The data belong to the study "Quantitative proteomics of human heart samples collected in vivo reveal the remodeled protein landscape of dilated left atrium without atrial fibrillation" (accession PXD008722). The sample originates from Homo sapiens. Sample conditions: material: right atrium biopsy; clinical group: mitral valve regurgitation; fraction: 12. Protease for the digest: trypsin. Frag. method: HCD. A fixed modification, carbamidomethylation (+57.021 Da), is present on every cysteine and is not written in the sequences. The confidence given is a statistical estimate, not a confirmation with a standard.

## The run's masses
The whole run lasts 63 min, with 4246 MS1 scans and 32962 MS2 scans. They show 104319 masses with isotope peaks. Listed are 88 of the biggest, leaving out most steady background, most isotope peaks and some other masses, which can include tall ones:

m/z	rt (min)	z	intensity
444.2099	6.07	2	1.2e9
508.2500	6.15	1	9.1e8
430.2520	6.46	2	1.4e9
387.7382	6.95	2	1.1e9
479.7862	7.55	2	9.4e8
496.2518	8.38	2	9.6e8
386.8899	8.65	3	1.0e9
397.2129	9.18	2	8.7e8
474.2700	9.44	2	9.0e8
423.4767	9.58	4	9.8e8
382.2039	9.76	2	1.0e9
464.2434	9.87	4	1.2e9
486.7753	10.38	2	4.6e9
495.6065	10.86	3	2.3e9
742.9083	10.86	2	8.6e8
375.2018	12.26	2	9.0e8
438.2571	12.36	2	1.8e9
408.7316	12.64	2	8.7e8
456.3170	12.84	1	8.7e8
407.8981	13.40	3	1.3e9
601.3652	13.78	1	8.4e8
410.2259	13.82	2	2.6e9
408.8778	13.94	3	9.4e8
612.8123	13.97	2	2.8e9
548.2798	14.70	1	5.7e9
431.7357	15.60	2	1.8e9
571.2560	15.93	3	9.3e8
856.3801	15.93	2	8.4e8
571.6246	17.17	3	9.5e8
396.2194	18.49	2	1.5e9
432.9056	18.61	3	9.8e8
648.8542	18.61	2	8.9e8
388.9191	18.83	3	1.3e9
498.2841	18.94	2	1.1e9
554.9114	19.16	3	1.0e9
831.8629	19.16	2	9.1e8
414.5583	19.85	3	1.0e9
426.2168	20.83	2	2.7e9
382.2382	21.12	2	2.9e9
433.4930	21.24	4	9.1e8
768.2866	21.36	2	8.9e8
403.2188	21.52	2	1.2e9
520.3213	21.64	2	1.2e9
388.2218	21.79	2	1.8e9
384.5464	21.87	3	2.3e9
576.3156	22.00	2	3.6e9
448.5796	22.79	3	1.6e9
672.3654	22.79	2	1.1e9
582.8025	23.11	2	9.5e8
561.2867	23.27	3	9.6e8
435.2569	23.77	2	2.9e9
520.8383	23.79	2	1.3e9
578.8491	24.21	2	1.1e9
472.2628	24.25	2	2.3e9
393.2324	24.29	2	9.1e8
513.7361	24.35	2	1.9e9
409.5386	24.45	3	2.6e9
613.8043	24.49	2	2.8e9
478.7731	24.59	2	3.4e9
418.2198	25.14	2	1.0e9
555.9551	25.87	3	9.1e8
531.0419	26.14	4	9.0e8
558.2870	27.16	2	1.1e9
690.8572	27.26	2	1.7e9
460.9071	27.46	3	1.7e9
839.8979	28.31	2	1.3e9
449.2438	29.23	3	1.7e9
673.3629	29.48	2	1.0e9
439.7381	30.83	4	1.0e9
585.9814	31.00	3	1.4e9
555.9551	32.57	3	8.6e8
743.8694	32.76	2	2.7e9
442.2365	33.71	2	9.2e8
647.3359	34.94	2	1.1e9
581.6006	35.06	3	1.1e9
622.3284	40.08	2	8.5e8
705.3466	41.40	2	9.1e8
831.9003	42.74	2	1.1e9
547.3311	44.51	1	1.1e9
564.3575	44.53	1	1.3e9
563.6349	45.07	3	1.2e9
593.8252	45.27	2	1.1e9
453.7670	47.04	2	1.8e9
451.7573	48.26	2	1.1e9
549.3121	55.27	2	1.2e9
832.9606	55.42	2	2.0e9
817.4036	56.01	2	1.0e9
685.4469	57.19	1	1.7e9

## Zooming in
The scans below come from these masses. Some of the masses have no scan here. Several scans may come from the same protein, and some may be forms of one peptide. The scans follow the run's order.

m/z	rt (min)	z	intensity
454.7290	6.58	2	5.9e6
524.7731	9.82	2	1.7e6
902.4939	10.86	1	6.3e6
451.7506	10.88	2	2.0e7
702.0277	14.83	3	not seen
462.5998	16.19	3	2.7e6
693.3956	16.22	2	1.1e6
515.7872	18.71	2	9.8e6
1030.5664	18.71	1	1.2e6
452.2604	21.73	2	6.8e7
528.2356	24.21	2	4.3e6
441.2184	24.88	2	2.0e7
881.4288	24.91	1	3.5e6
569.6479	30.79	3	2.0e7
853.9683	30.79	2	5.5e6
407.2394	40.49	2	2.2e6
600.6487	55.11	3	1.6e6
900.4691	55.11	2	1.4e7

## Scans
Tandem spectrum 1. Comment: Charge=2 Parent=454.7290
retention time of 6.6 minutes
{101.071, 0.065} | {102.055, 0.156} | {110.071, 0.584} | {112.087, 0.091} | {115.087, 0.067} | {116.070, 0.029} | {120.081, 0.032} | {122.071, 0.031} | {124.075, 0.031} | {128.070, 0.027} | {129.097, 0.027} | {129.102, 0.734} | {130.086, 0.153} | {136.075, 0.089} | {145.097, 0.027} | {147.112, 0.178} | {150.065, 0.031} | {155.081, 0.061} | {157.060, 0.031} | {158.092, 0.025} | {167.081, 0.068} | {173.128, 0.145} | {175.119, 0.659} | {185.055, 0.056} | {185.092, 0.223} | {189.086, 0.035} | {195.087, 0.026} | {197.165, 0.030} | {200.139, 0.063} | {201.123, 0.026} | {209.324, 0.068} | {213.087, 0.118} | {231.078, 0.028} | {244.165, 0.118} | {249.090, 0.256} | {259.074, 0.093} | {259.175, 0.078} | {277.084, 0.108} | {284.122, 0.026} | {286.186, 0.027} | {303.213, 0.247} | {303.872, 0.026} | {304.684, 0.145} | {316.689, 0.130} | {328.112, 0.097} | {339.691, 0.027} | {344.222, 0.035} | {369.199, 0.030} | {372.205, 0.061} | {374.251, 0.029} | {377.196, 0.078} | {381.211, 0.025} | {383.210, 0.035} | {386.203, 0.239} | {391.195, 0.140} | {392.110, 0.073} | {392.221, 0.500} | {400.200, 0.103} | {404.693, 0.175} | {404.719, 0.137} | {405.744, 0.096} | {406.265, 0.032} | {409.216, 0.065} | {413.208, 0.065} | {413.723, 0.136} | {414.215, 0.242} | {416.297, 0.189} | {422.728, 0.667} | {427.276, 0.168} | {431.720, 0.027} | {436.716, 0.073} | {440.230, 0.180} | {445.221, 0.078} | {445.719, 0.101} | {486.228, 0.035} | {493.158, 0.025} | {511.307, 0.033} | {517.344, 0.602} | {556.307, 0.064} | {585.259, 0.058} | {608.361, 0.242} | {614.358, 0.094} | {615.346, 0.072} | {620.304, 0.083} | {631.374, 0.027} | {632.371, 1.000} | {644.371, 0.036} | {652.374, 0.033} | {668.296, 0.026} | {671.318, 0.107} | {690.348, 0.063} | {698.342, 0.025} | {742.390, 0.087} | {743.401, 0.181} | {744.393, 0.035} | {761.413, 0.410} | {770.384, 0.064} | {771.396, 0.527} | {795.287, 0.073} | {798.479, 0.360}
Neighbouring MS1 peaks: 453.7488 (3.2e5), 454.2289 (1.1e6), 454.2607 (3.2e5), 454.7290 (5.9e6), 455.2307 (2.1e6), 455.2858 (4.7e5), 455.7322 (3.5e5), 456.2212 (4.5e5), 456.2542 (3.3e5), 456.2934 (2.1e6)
Fragment ions: 175.119 [y1 +R], 303.213 [y2 +K], 416.297 [y3 +L], 517.344 [y4 +T], 259.175 [y4^2], 632.371 [y5 +D], 316.689 [y5^2], 761.413 [y6 +E], 381.211 [y6^2], 277.084 [b2 +M[Oxidation]E], 392.110 [b3 +D], 493.158 [b4 +T], 158.092 [y1-17], 286.186 [y2-17], 614.358 [y5-18], 615.346 [y5-17], 743.401 [y6-18], 744.393 [y6-17], 372.205 [y6-18^2], 213.087 [b2-64], 259.074 [b2-18], 328.112 [b3-64], 249.090 [a2], 422.728 [prec-64^2], 445.719 [prec-18^2], 102.055 [imm. E], 112.087 [imm. R-17]
Candidate peptides:
- M[Oxidation]EDTLKR, confident, 99%

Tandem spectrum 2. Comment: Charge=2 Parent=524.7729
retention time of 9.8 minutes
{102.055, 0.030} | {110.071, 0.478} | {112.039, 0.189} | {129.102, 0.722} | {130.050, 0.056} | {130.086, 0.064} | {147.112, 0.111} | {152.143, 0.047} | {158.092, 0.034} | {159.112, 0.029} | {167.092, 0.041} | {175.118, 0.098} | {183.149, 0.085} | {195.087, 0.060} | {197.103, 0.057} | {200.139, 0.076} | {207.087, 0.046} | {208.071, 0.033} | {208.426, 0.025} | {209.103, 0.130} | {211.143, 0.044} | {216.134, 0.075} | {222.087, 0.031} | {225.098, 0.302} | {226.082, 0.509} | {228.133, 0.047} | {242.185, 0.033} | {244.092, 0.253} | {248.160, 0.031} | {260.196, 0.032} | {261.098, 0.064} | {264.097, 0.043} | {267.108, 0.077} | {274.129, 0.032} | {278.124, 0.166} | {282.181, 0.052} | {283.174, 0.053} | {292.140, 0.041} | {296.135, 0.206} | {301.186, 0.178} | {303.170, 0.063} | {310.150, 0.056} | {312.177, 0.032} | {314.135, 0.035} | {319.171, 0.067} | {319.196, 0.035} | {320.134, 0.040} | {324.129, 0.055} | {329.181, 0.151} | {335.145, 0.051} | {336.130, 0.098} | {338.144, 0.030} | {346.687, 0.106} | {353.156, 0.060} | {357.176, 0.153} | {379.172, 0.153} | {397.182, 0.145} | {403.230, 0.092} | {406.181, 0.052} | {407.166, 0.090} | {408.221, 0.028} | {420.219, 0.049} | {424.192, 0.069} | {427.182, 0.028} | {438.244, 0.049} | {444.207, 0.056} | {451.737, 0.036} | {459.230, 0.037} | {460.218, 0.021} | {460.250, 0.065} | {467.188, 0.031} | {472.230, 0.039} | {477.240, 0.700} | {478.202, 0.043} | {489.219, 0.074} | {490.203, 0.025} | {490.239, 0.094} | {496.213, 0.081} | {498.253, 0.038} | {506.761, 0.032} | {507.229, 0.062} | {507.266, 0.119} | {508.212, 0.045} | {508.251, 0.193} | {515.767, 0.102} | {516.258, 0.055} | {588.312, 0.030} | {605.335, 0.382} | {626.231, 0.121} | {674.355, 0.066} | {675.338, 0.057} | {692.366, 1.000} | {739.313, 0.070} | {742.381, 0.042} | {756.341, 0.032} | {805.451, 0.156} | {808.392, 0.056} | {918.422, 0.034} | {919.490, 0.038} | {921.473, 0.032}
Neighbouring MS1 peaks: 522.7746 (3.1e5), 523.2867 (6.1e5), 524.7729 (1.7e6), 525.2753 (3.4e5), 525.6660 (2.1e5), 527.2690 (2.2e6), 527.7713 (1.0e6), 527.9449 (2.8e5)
Fragment ions: 175.118 [y1 +R], 319.171 [y3 +GS], 420.219 [y4 +T], 477.240 [y5 +G], 605.335 [y6 +K], 303.170 [y6^2], 692.366 [y7 +S], 346.687 [y7^2], 805.451 [y8 +L], 403.230 [y8^2], 919.490 [y9 +N], 460.250 [y9^2], 130.050 [b1 +[Acetyl]-S], 244.092 [b2 +N], 357.176 [b3 +L], 444.207 [b4 +S], 158.092 [y1-17], 459.230 [y5-18], 460.218 [y5-17], 588.312 [y6-17], 674.355 [y7-18], 675.338 [y7-17], 451.737 [y9-17^2], 226.082 [b2-18], 427.182 [b4-17], 102.055 [a1], 329.181 [a3], 515.767 [prec-18^2], 516.258 [prec-17^2], 200.139 [internal NL-28], 216.134 [internal SK], 228.133 [internal NL]
Candidate peptides:
- [Acetyl]-SNLSKGTGSR, confident, 99%

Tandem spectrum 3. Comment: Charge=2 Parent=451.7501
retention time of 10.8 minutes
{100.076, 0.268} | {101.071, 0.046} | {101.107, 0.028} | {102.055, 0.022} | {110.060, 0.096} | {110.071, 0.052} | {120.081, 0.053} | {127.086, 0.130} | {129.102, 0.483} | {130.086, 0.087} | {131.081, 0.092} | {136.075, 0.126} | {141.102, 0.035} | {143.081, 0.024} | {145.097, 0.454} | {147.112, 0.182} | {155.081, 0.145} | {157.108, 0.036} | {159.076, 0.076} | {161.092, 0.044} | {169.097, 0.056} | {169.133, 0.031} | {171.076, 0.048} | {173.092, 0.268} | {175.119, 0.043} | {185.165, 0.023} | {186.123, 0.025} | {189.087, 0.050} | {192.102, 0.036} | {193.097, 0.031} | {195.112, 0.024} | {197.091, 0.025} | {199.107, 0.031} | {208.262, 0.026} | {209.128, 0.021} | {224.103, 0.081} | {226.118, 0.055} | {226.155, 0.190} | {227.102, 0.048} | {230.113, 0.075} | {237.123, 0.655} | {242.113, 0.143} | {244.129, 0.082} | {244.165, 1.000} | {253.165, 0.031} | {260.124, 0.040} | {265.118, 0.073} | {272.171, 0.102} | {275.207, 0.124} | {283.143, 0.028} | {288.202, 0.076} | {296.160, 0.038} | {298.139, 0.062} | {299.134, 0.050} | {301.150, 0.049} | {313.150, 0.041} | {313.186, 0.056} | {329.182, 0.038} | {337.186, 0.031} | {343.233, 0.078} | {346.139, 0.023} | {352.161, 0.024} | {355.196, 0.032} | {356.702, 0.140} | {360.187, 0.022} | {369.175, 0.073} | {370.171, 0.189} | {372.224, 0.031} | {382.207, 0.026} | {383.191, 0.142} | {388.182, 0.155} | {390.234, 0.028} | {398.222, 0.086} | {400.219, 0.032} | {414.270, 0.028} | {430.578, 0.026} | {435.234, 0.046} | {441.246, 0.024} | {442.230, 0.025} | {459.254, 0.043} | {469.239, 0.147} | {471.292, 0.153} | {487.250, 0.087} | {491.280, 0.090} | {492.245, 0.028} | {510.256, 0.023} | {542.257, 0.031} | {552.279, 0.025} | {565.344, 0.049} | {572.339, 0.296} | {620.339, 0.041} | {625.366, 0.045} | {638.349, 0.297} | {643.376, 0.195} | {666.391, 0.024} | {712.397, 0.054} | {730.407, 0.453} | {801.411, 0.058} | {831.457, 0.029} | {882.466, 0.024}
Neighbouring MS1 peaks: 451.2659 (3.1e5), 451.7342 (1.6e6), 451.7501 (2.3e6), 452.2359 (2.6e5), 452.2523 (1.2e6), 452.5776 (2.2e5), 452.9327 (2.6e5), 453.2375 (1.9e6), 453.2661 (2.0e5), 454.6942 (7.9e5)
Fragment ions: 147.112 [y1 +K], 244.165 [y2 +P], 343.233 [y3 +V], 414.270 [y4 +A], 471.292 [y5 +G], 572.339 [y6 +T], 643.376 [y7 +A], 730.407 [y8 +S], 831.457 [y9 +T], 173.092 [b2 +AT], 260.124 [b3 +S], 129.102 [y1-18], 130.086 [y1-17], 226.155 [y2-18], 625.366 [y7-18], 313.186 [y7-18^2], 712.397 [y8-18], 356.702 [y8-18^2], 155.081 [b2-18], 242.113 [b3-18], 313.150 [b4-18], 542.257 [b7-18], 145.097 [a2], 230.113 [internal ATG], 301.150 [internal ATGA], 329.182 [internal TGAV], 101.107 [imm. K]
Candidate peptides:
- ATSATGAVPK, confident, 99%

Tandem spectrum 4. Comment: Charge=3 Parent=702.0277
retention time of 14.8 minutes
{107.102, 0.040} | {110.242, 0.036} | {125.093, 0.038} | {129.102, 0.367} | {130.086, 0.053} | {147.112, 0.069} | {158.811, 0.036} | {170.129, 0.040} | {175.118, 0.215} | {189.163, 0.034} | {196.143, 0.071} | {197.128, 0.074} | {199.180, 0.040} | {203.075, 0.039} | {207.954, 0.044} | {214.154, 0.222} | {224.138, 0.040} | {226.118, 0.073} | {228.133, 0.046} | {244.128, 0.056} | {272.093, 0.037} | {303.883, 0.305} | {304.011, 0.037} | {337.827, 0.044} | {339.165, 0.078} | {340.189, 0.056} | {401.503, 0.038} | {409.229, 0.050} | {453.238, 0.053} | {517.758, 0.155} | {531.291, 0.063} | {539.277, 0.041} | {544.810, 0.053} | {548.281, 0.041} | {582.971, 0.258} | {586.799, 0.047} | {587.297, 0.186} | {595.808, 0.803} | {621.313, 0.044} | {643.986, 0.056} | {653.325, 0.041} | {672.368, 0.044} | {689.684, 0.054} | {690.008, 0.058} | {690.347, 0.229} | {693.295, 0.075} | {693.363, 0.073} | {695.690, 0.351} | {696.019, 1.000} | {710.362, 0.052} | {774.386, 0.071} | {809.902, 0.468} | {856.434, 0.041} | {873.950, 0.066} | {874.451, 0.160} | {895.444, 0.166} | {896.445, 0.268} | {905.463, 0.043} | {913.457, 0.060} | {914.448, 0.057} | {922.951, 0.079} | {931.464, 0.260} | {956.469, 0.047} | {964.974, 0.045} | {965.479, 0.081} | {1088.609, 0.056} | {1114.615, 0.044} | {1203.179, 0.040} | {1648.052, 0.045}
Fragment ions: 175.118 [y1 +R], 409.229 [y3 +PH], 340.189 [y6^2 +GGR], 905.463 [y8 +PE], 453.238 [y8^2], 531.291 [y9^2 +R], 595.808 [y10^2 +E], 653.325 [y11^2 +D], 774.386 [y13^2 +EL], 809.902 [y14^2 +A], 873.950 [y15^2 +K], 582.971 [y15^3], 931.464 [y16^2 +D], 621.313 [y16^3], 913.457 [b8], 896.445 [b16^2], 964.974 [b17^2 +H], 586.799 [y10-18^2], 587.297 [y10-17^2], 922.951 [y16-17^2], 224.138 [b2-18], 339.165 [b3-18], 539.277 [b5-17], 895.444 [b8-18], 956.469 [b17-17^2], 214.154 [a2], 695.690 [prec-18^3], 696.019 [prec-17^3], 244.128 [internal DK], 874.451 [y15^2 M+1], 965.479 [b17^2 M+1]
Candidate peptides:
- QLDKAELDERPEGGRPHR picked at isotope +1, confident, 99%

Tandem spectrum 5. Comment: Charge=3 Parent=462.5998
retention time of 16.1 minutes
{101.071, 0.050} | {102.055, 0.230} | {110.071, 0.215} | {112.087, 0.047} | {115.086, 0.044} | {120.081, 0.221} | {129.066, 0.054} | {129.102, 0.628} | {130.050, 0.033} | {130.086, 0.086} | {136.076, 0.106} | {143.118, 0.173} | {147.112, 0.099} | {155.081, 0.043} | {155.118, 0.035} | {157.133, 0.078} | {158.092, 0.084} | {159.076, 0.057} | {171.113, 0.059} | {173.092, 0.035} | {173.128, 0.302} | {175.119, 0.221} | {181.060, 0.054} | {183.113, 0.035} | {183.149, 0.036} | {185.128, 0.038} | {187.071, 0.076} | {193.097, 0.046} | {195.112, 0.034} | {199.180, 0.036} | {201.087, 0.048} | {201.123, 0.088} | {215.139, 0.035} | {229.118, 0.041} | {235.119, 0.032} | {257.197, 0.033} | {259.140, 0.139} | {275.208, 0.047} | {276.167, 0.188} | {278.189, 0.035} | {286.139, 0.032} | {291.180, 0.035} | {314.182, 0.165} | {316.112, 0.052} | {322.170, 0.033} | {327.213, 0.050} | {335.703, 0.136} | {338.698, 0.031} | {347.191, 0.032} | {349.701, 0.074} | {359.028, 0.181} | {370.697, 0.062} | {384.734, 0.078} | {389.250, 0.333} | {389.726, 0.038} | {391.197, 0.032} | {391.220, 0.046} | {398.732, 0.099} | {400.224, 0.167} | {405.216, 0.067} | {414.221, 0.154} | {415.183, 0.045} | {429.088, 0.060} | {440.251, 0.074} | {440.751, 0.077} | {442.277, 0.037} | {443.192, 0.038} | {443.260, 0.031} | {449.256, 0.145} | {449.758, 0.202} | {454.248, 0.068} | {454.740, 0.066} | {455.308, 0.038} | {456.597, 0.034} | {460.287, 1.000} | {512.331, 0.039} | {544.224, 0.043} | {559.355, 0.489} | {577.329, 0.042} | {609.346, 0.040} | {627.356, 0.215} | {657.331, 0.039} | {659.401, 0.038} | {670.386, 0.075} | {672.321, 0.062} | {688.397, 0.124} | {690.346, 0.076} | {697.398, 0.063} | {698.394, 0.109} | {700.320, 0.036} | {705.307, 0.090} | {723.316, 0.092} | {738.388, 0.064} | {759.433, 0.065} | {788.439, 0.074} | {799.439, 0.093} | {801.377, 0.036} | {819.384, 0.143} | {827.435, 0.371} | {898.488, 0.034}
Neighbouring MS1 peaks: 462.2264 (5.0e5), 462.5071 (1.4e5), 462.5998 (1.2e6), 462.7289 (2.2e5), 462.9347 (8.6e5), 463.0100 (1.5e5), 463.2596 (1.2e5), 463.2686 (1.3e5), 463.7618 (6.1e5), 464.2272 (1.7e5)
Fragment ions: 175.119 [y1 +R], 276.167 [y2 +T], 389.250 [y3 +I], 460.287 [y4 +A], 559.355 [y5 +V], 688.397 [y6 +E], 759.433 [y7 +A], 171.113 [b2 +GL], 327.213 [b3 +R], 455.308 [b4 +K], 512.331 [b5 +G], 627.356 [b6 +D], 314.182 [b6^2], 698.394 [b7 +A], 349.701 [b7^2], 827.435 [b8 +E], 414.221 [b8^2], 158.092 [y1-17], 259.140 [y2-17], 442.277 [y4-18], 443.260 [y4-17], 670.386 [y6-18], 609.346 [b6-18], 405.216 [b8-18^2], 143.118 [a2], 799.439 [a8], 456.597 [prec-18^3], 157.133 [internal AI-28], 159.076 [internal DA-28], 173.092 [internal AE-28], 185.128 [internal AI], 187.071 [internal DA], 201.087 [internal AE], 201.123 [internal EV-28], 215.139 [internal IT], 229.118 [internal EV], 316.112 [internal DAE], 415.183 [internal DAEV], 102.055 [imm. E], 112.087 [imm. R-17]
Candidate peptides:
- GLRKGDAEVAITR, confident, 99%

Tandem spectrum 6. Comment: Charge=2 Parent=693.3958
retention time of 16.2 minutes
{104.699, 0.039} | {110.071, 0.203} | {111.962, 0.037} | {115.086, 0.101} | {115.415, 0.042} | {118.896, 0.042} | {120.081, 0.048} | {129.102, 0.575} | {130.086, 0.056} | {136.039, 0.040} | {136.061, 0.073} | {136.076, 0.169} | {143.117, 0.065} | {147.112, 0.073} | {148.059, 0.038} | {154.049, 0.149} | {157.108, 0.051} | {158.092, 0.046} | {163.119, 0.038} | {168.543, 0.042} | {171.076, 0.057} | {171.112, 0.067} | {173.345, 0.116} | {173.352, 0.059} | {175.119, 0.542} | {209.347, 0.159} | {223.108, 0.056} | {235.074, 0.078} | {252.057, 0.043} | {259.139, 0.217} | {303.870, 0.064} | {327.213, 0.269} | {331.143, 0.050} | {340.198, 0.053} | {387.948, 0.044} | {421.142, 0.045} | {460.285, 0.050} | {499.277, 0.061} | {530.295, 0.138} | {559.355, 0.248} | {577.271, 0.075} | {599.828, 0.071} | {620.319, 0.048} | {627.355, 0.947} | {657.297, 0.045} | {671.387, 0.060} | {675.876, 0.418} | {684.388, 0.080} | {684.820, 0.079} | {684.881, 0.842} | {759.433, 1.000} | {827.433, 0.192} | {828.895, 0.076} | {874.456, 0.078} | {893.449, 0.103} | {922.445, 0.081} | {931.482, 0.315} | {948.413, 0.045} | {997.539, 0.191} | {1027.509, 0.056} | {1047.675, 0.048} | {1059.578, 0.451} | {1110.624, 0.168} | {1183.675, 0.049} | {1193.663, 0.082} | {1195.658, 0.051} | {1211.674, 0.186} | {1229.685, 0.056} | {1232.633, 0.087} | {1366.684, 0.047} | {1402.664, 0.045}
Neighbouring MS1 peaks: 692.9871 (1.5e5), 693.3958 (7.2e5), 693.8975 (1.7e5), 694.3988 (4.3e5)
The same neutral mass as scan 5, in a different charge state and at about the same time. The peaks in common include scan 5's b2, b3, b6, b8, y1, y4, y5 and y7.
Fragment ions: 175.119 [y1 +R], 460.285 [y4 +AIT], 559.355 [y5 +V], 759.433 [y7 +AE], 874.456 [y8 +D], 931.482 [y9 +G], 1059.578 [y10 +K], 530.295 [y10^2], 171.112 [b2 +GL], 327.213 [b3 +R], 627.355 [b6 +KGD], 827.433 [b8 +AE], 997.539 [b10 +VA], 499.277 [b10^2], 1110.624 [b11 +I], 1211.674 [b12 +T], 157.108 [y1-18], 158.092 [y1-17], 259.139 [y2-17], 599.828 [y11-17^2], 1193.663 [b12-18], 143.117 [a2], 1183.675 [a12], 684.388 [prec-18^2], 684.881 [prec-17^2]
Candidate peptides:
- GLRKGDAEVAITR, confident, 99%

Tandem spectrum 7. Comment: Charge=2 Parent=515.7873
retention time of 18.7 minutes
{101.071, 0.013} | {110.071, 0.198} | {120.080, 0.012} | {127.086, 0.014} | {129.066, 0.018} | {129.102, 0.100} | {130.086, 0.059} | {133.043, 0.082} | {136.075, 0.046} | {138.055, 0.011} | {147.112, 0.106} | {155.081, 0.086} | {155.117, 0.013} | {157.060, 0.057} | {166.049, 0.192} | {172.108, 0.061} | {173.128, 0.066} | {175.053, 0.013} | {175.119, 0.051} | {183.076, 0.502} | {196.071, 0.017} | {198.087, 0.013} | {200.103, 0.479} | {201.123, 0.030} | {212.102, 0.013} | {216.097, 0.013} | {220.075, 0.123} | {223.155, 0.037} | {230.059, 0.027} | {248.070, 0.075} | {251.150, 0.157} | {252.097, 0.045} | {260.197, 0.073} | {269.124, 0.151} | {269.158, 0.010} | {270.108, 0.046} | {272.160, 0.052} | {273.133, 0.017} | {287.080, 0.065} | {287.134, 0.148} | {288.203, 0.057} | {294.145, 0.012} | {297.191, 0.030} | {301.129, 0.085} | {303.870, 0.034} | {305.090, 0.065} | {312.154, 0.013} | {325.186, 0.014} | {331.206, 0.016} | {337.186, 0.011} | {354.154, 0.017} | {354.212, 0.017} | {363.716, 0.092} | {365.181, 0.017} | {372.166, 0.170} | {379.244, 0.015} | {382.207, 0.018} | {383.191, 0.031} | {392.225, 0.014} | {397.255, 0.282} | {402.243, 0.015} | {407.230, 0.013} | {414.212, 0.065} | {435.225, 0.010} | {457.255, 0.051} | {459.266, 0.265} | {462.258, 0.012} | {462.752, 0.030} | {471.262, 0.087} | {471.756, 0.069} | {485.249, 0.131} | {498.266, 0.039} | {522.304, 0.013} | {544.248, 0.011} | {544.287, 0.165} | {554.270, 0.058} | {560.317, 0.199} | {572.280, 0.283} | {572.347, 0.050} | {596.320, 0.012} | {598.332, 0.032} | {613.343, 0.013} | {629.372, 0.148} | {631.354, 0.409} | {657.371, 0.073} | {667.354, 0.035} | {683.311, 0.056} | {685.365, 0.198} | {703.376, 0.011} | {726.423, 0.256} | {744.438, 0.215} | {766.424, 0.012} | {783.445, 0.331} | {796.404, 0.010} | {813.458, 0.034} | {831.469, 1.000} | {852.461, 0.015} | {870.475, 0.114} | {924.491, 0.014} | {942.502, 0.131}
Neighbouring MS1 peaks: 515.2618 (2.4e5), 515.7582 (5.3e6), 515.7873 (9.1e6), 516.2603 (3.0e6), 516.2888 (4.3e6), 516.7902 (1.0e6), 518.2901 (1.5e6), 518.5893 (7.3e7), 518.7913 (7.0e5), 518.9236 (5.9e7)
Fragment ions: 147.112 [y1 +K], 260.197 [y2 +L], 397.255 [y3 +H], 560.317 [y4 +Y], 631.354 [y5 +A], 744.438 [y6 +I], 831.469 [y7 +S], 200.103 [b2 +AQ], 287.134 [b3 +S], 129.102 [y1-18], 130.086 [y1-17], 379.244 [y3-18], 813.458 [y7-18], 407.230 [y7-18^2], 942.502 [y8-17], 471.756 [y8-17^2], 183.076 [b2-17], 269.124 [b3-18], 270.108 [b3-17], 382.207 [b4-18], 383.191 [b4-17], 172.108 [a2], 173.128 [internal SI-28], 198.087 [internal QS-18], 201.123 [internal SI], 216.097 [internal QS], 223.155 [internal HL-28], 251.150 [internal HL], 272.160 [internal SIA], 273.133 [internal YH-28], 301.129 [internal YH], 372.166 [internal AYH], 414.212 [internal YHL], 435.225 [internal SIAY], 485.249 [internal IAYH], 101.071 [imm. Q], 110.071 [imm. H], 136.075 [imm. Y]
Candidate peptides:
- AQSIAYHLK, confident, 99%
Probably mixed in: CSGPGLGAGVR [z=2] - 175.119 [y1], 248.070 [b2], 305.090 [b3], 331.206 [y3], 402.243 [y4], 459.266 [y5], 572.347 [y6], 629.372 [y7], 726.423 [y8], 783.445 [y9], 870.475 [y10]

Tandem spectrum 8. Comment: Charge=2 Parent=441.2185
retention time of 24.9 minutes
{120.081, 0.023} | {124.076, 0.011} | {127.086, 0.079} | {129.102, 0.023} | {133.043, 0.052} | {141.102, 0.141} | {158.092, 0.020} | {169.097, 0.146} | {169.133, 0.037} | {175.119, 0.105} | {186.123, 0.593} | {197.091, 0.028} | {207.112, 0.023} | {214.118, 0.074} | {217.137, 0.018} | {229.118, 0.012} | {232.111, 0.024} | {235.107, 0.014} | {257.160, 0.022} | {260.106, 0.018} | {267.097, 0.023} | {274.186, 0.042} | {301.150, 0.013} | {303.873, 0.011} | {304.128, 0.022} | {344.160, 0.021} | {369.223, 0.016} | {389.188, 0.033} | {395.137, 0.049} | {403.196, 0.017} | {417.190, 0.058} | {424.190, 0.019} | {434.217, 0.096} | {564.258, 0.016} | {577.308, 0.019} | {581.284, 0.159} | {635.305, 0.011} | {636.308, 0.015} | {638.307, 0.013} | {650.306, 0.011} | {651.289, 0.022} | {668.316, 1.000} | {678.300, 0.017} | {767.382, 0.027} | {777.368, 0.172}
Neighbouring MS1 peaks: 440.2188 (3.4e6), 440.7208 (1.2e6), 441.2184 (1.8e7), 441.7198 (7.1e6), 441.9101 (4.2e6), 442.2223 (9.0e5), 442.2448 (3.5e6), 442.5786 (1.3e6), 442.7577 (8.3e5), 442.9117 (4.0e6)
Fragment ions: 175.119 [y1 +R], 274.186 [y2 +V], 434.217 [y3 +C], 581.284 [y4 +F], 668.316 [y5 +S], 767.382 [y6 +V], 214.118 [b2 +NV], 301.150 [b3 +S], 158.092 [y1-17], 257.160 [y2-17], 417.190 [y3-17], 564.258 [y4-17], 650.306 [y5-18], 651.289 [y5-17], 197.091 [b2-17], 186.123 [a2], 207.112 [internal SF-28], 232.111 [internal CV-28], 235.107 [internal SF], 260.106 [internal CV], 395.137 [internal SFC], 120.081 [imm. F], 133.043 [imm. C(cam)]
Candidate peptides:
- NVSFCVR, confident, 99%

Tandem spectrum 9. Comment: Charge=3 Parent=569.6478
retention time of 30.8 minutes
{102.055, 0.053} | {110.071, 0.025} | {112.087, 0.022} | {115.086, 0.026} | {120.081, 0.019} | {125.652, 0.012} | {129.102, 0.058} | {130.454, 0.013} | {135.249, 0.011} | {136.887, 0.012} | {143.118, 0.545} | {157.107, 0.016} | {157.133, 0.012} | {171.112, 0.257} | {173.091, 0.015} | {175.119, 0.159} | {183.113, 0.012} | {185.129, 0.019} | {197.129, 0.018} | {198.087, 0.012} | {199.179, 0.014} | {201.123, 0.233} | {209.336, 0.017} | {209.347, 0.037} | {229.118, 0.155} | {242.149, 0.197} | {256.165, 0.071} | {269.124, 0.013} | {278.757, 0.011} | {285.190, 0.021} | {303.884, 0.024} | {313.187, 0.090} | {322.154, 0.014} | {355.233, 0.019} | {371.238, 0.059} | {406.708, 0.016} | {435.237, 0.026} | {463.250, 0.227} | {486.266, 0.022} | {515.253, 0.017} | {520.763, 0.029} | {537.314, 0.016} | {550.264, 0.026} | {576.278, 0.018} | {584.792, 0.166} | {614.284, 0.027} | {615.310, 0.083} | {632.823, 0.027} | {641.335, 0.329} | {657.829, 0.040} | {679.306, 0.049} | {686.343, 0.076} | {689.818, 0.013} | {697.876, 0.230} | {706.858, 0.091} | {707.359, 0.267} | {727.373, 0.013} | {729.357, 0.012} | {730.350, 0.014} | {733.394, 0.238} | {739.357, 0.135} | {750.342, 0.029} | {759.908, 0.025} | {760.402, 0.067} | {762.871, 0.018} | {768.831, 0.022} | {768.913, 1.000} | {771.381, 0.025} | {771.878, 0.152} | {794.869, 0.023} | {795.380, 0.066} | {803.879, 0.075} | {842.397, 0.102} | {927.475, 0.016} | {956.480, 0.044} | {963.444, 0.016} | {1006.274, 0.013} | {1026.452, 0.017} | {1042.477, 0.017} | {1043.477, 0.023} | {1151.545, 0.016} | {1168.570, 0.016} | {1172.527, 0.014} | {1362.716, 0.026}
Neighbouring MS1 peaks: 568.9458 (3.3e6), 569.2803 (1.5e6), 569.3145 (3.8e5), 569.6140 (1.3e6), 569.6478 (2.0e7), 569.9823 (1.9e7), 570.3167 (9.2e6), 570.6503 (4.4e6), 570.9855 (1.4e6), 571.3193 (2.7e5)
Fragment ions: 175.119 [y1 +R], 406.708 [y6^2], 463.250 [y7^2 +I], 520.763 [y8^2 +D], 1168.570 [y9 +Q], 584.792 [y9^2], 641.335 [y10^2 +I], 697.876 [y11^2 +I], 733.394 [y12^2 +A], 768.913 [y13^2 +A], 171.112 [b2 +AV], 242.149 [b3 +A], 313.187 [b4 +A], 157.107 [y1-18], 795.380 [y6-17], 1151.545 [y9-17], 576.278 [y9-17^2], 632.823 [y10-17^2], 759.908 [y13-18^2], 760.402 [y13-17^2], 143.118 [a2], 285.190 [a4], 157.133 [internal AI-28], 185.129 [internal AI], 201.123 [internal DI-28], 229.118 [internal DI], 256.165 [internal AAI], 355.233 [internal IIQ], 102.055 [imm. E], 110.071 [imm. H], 112.087 [imm. R-17]
Candidate peptides:
- AVAAIIQDIHSQRER, confident, 99%

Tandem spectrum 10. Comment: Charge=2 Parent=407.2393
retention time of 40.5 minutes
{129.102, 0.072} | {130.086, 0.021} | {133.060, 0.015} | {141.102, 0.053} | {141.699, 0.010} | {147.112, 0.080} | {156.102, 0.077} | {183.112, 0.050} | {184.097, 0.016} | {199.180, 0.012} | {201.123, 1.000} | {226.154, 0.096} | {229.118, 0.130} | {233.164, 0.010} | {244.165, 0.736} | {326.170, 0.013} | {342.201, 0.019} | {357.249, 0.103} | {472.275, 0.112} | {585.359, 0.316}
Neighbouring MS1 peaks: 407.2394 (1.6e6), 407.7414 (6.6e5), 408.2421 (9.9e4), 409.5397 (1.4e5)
Fragment ions: 147.112 [y1 +K], 244.165 [y2 +P], 357.249 [y3 +I], 472.275 [y4 +D], 585.359 [y5 +I], 229.118 [b2 +DI], 342.201 [b3 +I], 129.102 [y1-18], 130.086 [y1-17], 226.154 [y2-18], 201.123 [a2], 326.170 [internal DIP]
Candidate peptides:
- DIIDIPK, likely, 65%
- DLLEVPK, unlikely, 30%

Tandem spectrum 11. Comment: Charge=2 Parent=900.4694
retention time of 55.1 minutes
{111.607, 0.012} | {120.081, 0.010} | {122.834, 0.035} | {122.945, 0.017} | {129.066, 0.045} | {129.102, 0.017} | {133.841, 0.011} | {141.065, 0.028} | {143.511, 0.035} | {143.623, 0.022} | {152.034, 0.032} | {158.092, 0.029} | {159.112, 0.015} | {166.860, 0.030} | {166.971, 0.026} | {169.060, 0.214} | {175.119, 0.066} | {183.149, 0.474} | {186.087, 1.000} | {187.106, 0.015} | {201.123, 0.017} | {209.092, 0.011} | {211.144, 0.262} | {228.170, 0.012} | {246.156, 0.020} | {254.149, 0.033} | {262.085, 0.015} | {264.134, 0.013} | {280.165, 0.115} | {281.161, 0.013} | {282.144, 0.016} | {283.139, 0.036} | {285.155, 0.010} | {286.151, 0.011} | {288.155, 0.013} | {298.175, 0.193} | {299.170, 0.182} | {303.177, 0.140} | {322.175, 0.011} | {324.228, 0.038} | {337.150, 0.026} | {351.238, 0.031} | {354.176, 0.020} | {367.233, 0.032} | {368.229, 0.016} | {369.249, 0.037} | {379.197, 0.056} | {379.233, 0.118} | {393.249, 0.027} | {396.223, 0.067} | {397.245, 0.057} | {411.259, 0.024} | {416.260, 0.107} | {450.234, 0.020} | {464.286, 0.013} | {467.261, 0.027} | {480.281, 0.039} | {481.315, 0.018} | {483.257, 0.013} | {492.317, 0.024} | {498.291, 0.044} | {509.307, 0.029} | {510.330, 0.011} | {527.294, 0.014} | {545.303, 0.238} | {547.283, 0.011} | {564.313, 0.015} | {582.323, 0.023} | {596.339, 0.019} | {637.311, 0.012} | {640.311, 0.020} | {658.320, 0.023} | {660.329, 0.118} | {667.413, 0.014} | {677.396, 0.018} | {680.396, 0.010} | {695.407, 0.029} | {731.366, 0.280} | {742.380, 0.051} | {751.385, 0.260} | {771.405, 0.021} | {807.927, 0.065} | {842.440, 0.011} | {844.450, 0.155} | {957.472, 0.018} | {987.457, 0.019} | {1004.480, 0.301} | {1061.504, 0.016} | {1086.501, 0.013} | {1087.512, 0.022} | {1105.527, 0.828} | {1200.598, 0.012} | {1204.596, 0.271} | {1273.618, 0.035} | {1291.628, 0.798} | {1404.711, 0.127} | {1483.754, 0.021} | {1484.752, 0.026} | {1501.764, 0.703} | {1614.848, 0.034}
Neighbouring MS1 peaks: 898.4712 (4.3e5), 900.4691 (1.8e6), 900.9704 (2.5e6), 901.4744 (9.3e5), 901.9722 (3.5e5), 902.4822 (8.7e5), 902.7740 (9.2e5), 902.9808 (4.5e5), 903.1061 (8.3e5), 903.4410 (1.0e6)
Fragment ions: 175.119 [y1 +R], 246.156 [y2 +A], 303.177 [y3 +G], 416.260 [y4 +I], 545.303 [y5 +E], 660.329 [y6 +D], 731.366 [y7 +A], 844.450 [y8 +I], 1004.480 [y9 +C], 1105.527 [y10 +T], 1204.596 [y11 +V], 1291.628 [y12 +S], 1404.711 [y13 +I], 1501.764 [y14 +P], 751.385 [y14^2], 1614.848 [y15 +L], 807.927 [y15^2], 186.087 [b2 +GQ], 299.170 [b3 +L], 396.223 [b4 +P], 509.307 [b5 +I], 596.339 [b6 +S], 695.407 [b7 +V], 286.151 [y3-17], 527.294 [y5-18], 987.457 [y9-17], 1087.512 [y10-18], 1273.618 [y12-18], 637.311 [y12-18^2], 1483.754 [y14-18], 742.380 [y14-18^2], 169.060 [b2-17], 281.161 [b3-18], 282.144 [b3-17], 379.197 [b4-17], 677.396 [b7-18], 158.092 [a2], 368.229 [a4], 481.315 [a5], 667.413 [a7], 129.066 [internal GA], 159.112 [internal SV-28], 183.149 [internal LP-28], 187.106 [internal SV], 201.123 [internal IS], 211.144 [internal LP], 262.085 [internal TC], 280.165 [internal PIS-18], 288.155 [internal SVT], 298.175 [internal PIS], 324.228 [internal LPI], 397.245 [internal PISV], 411.259 [internal LPIS], 498.291 [internal PISVT], 658.320 [internal PISVTC], 1484.752 [y14-18 M+1]
Candidate peptides:
- GQLPISVTCIADEIGAR, confident, 99%

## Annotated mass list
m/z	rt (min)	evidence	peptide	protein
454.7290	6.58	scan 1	M[Oxidation]EDTLKR	GARS1
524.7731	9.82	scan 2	[Acetyl]-SNLSKGTGSR	CUL3
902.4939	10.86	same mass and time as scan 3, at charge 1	ATSATGAVPK	ARMCX2
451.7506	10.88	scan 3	ATSATGAVPK	ARMCX2
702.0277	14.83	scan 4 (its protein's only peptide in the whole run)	QLDKAELDERPEGGRPHR picked at isotope +1	RBM20 (rests on one peptide)
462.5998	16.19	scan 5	GLRKGDAEVAITR	ABCA8
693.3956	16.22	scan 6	GLRKGDAEVAITR	ABCA8
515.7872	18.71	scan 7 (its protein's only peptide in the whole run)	AQSIAYHLK	SPARCL1 (rests on one peptide)
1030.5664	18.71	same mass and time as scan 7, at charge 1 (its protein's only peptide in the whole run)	AQSIAYHLK	SPARCL1 (rests on one peptide)
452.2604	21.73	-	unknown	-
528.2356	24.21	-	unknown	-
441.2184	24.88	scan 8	NVSFCVR	ABCA8
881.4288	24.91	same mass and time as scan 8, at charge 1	NVSFCVR	ABCA8
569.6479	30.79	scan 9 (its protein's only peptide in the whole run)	AVAAIIQDIHSQRER	RBM20 (rests on one peptide)
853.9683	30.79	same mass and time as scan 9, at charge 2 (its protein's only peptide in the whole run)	AVAAIIQDIHSQRER	RBM20 (rests on one peptide)
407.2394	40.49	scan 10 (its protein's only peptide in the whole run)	DIIDIPK (uncertain)	RNF146, if the peptide is right (rests on one peptide)
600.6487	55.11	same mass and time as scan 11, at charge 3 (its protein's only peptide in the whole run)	GQLPISVTCIADEIGAR	CLEC14A (rests on one peptide)
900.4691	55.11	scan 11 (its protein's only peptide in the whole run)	GQLPISVTCIADEIGAR	CLEC14A (rests on one peptide)

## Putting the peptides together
- Scans 4 and 9: 2 peptides of RNA-binding protein 20 (RBM20, Q5T481). These scans cover residues 605-619 and 717-734 of its 1227 residues.
- Scans 5, 6 and 8: 2 peptides of ABC-type organic anion transporter ABCA8 (ABCA8, O94911). These scans cover residues 1308-1314 and 1388-1400 of its 1621 residues.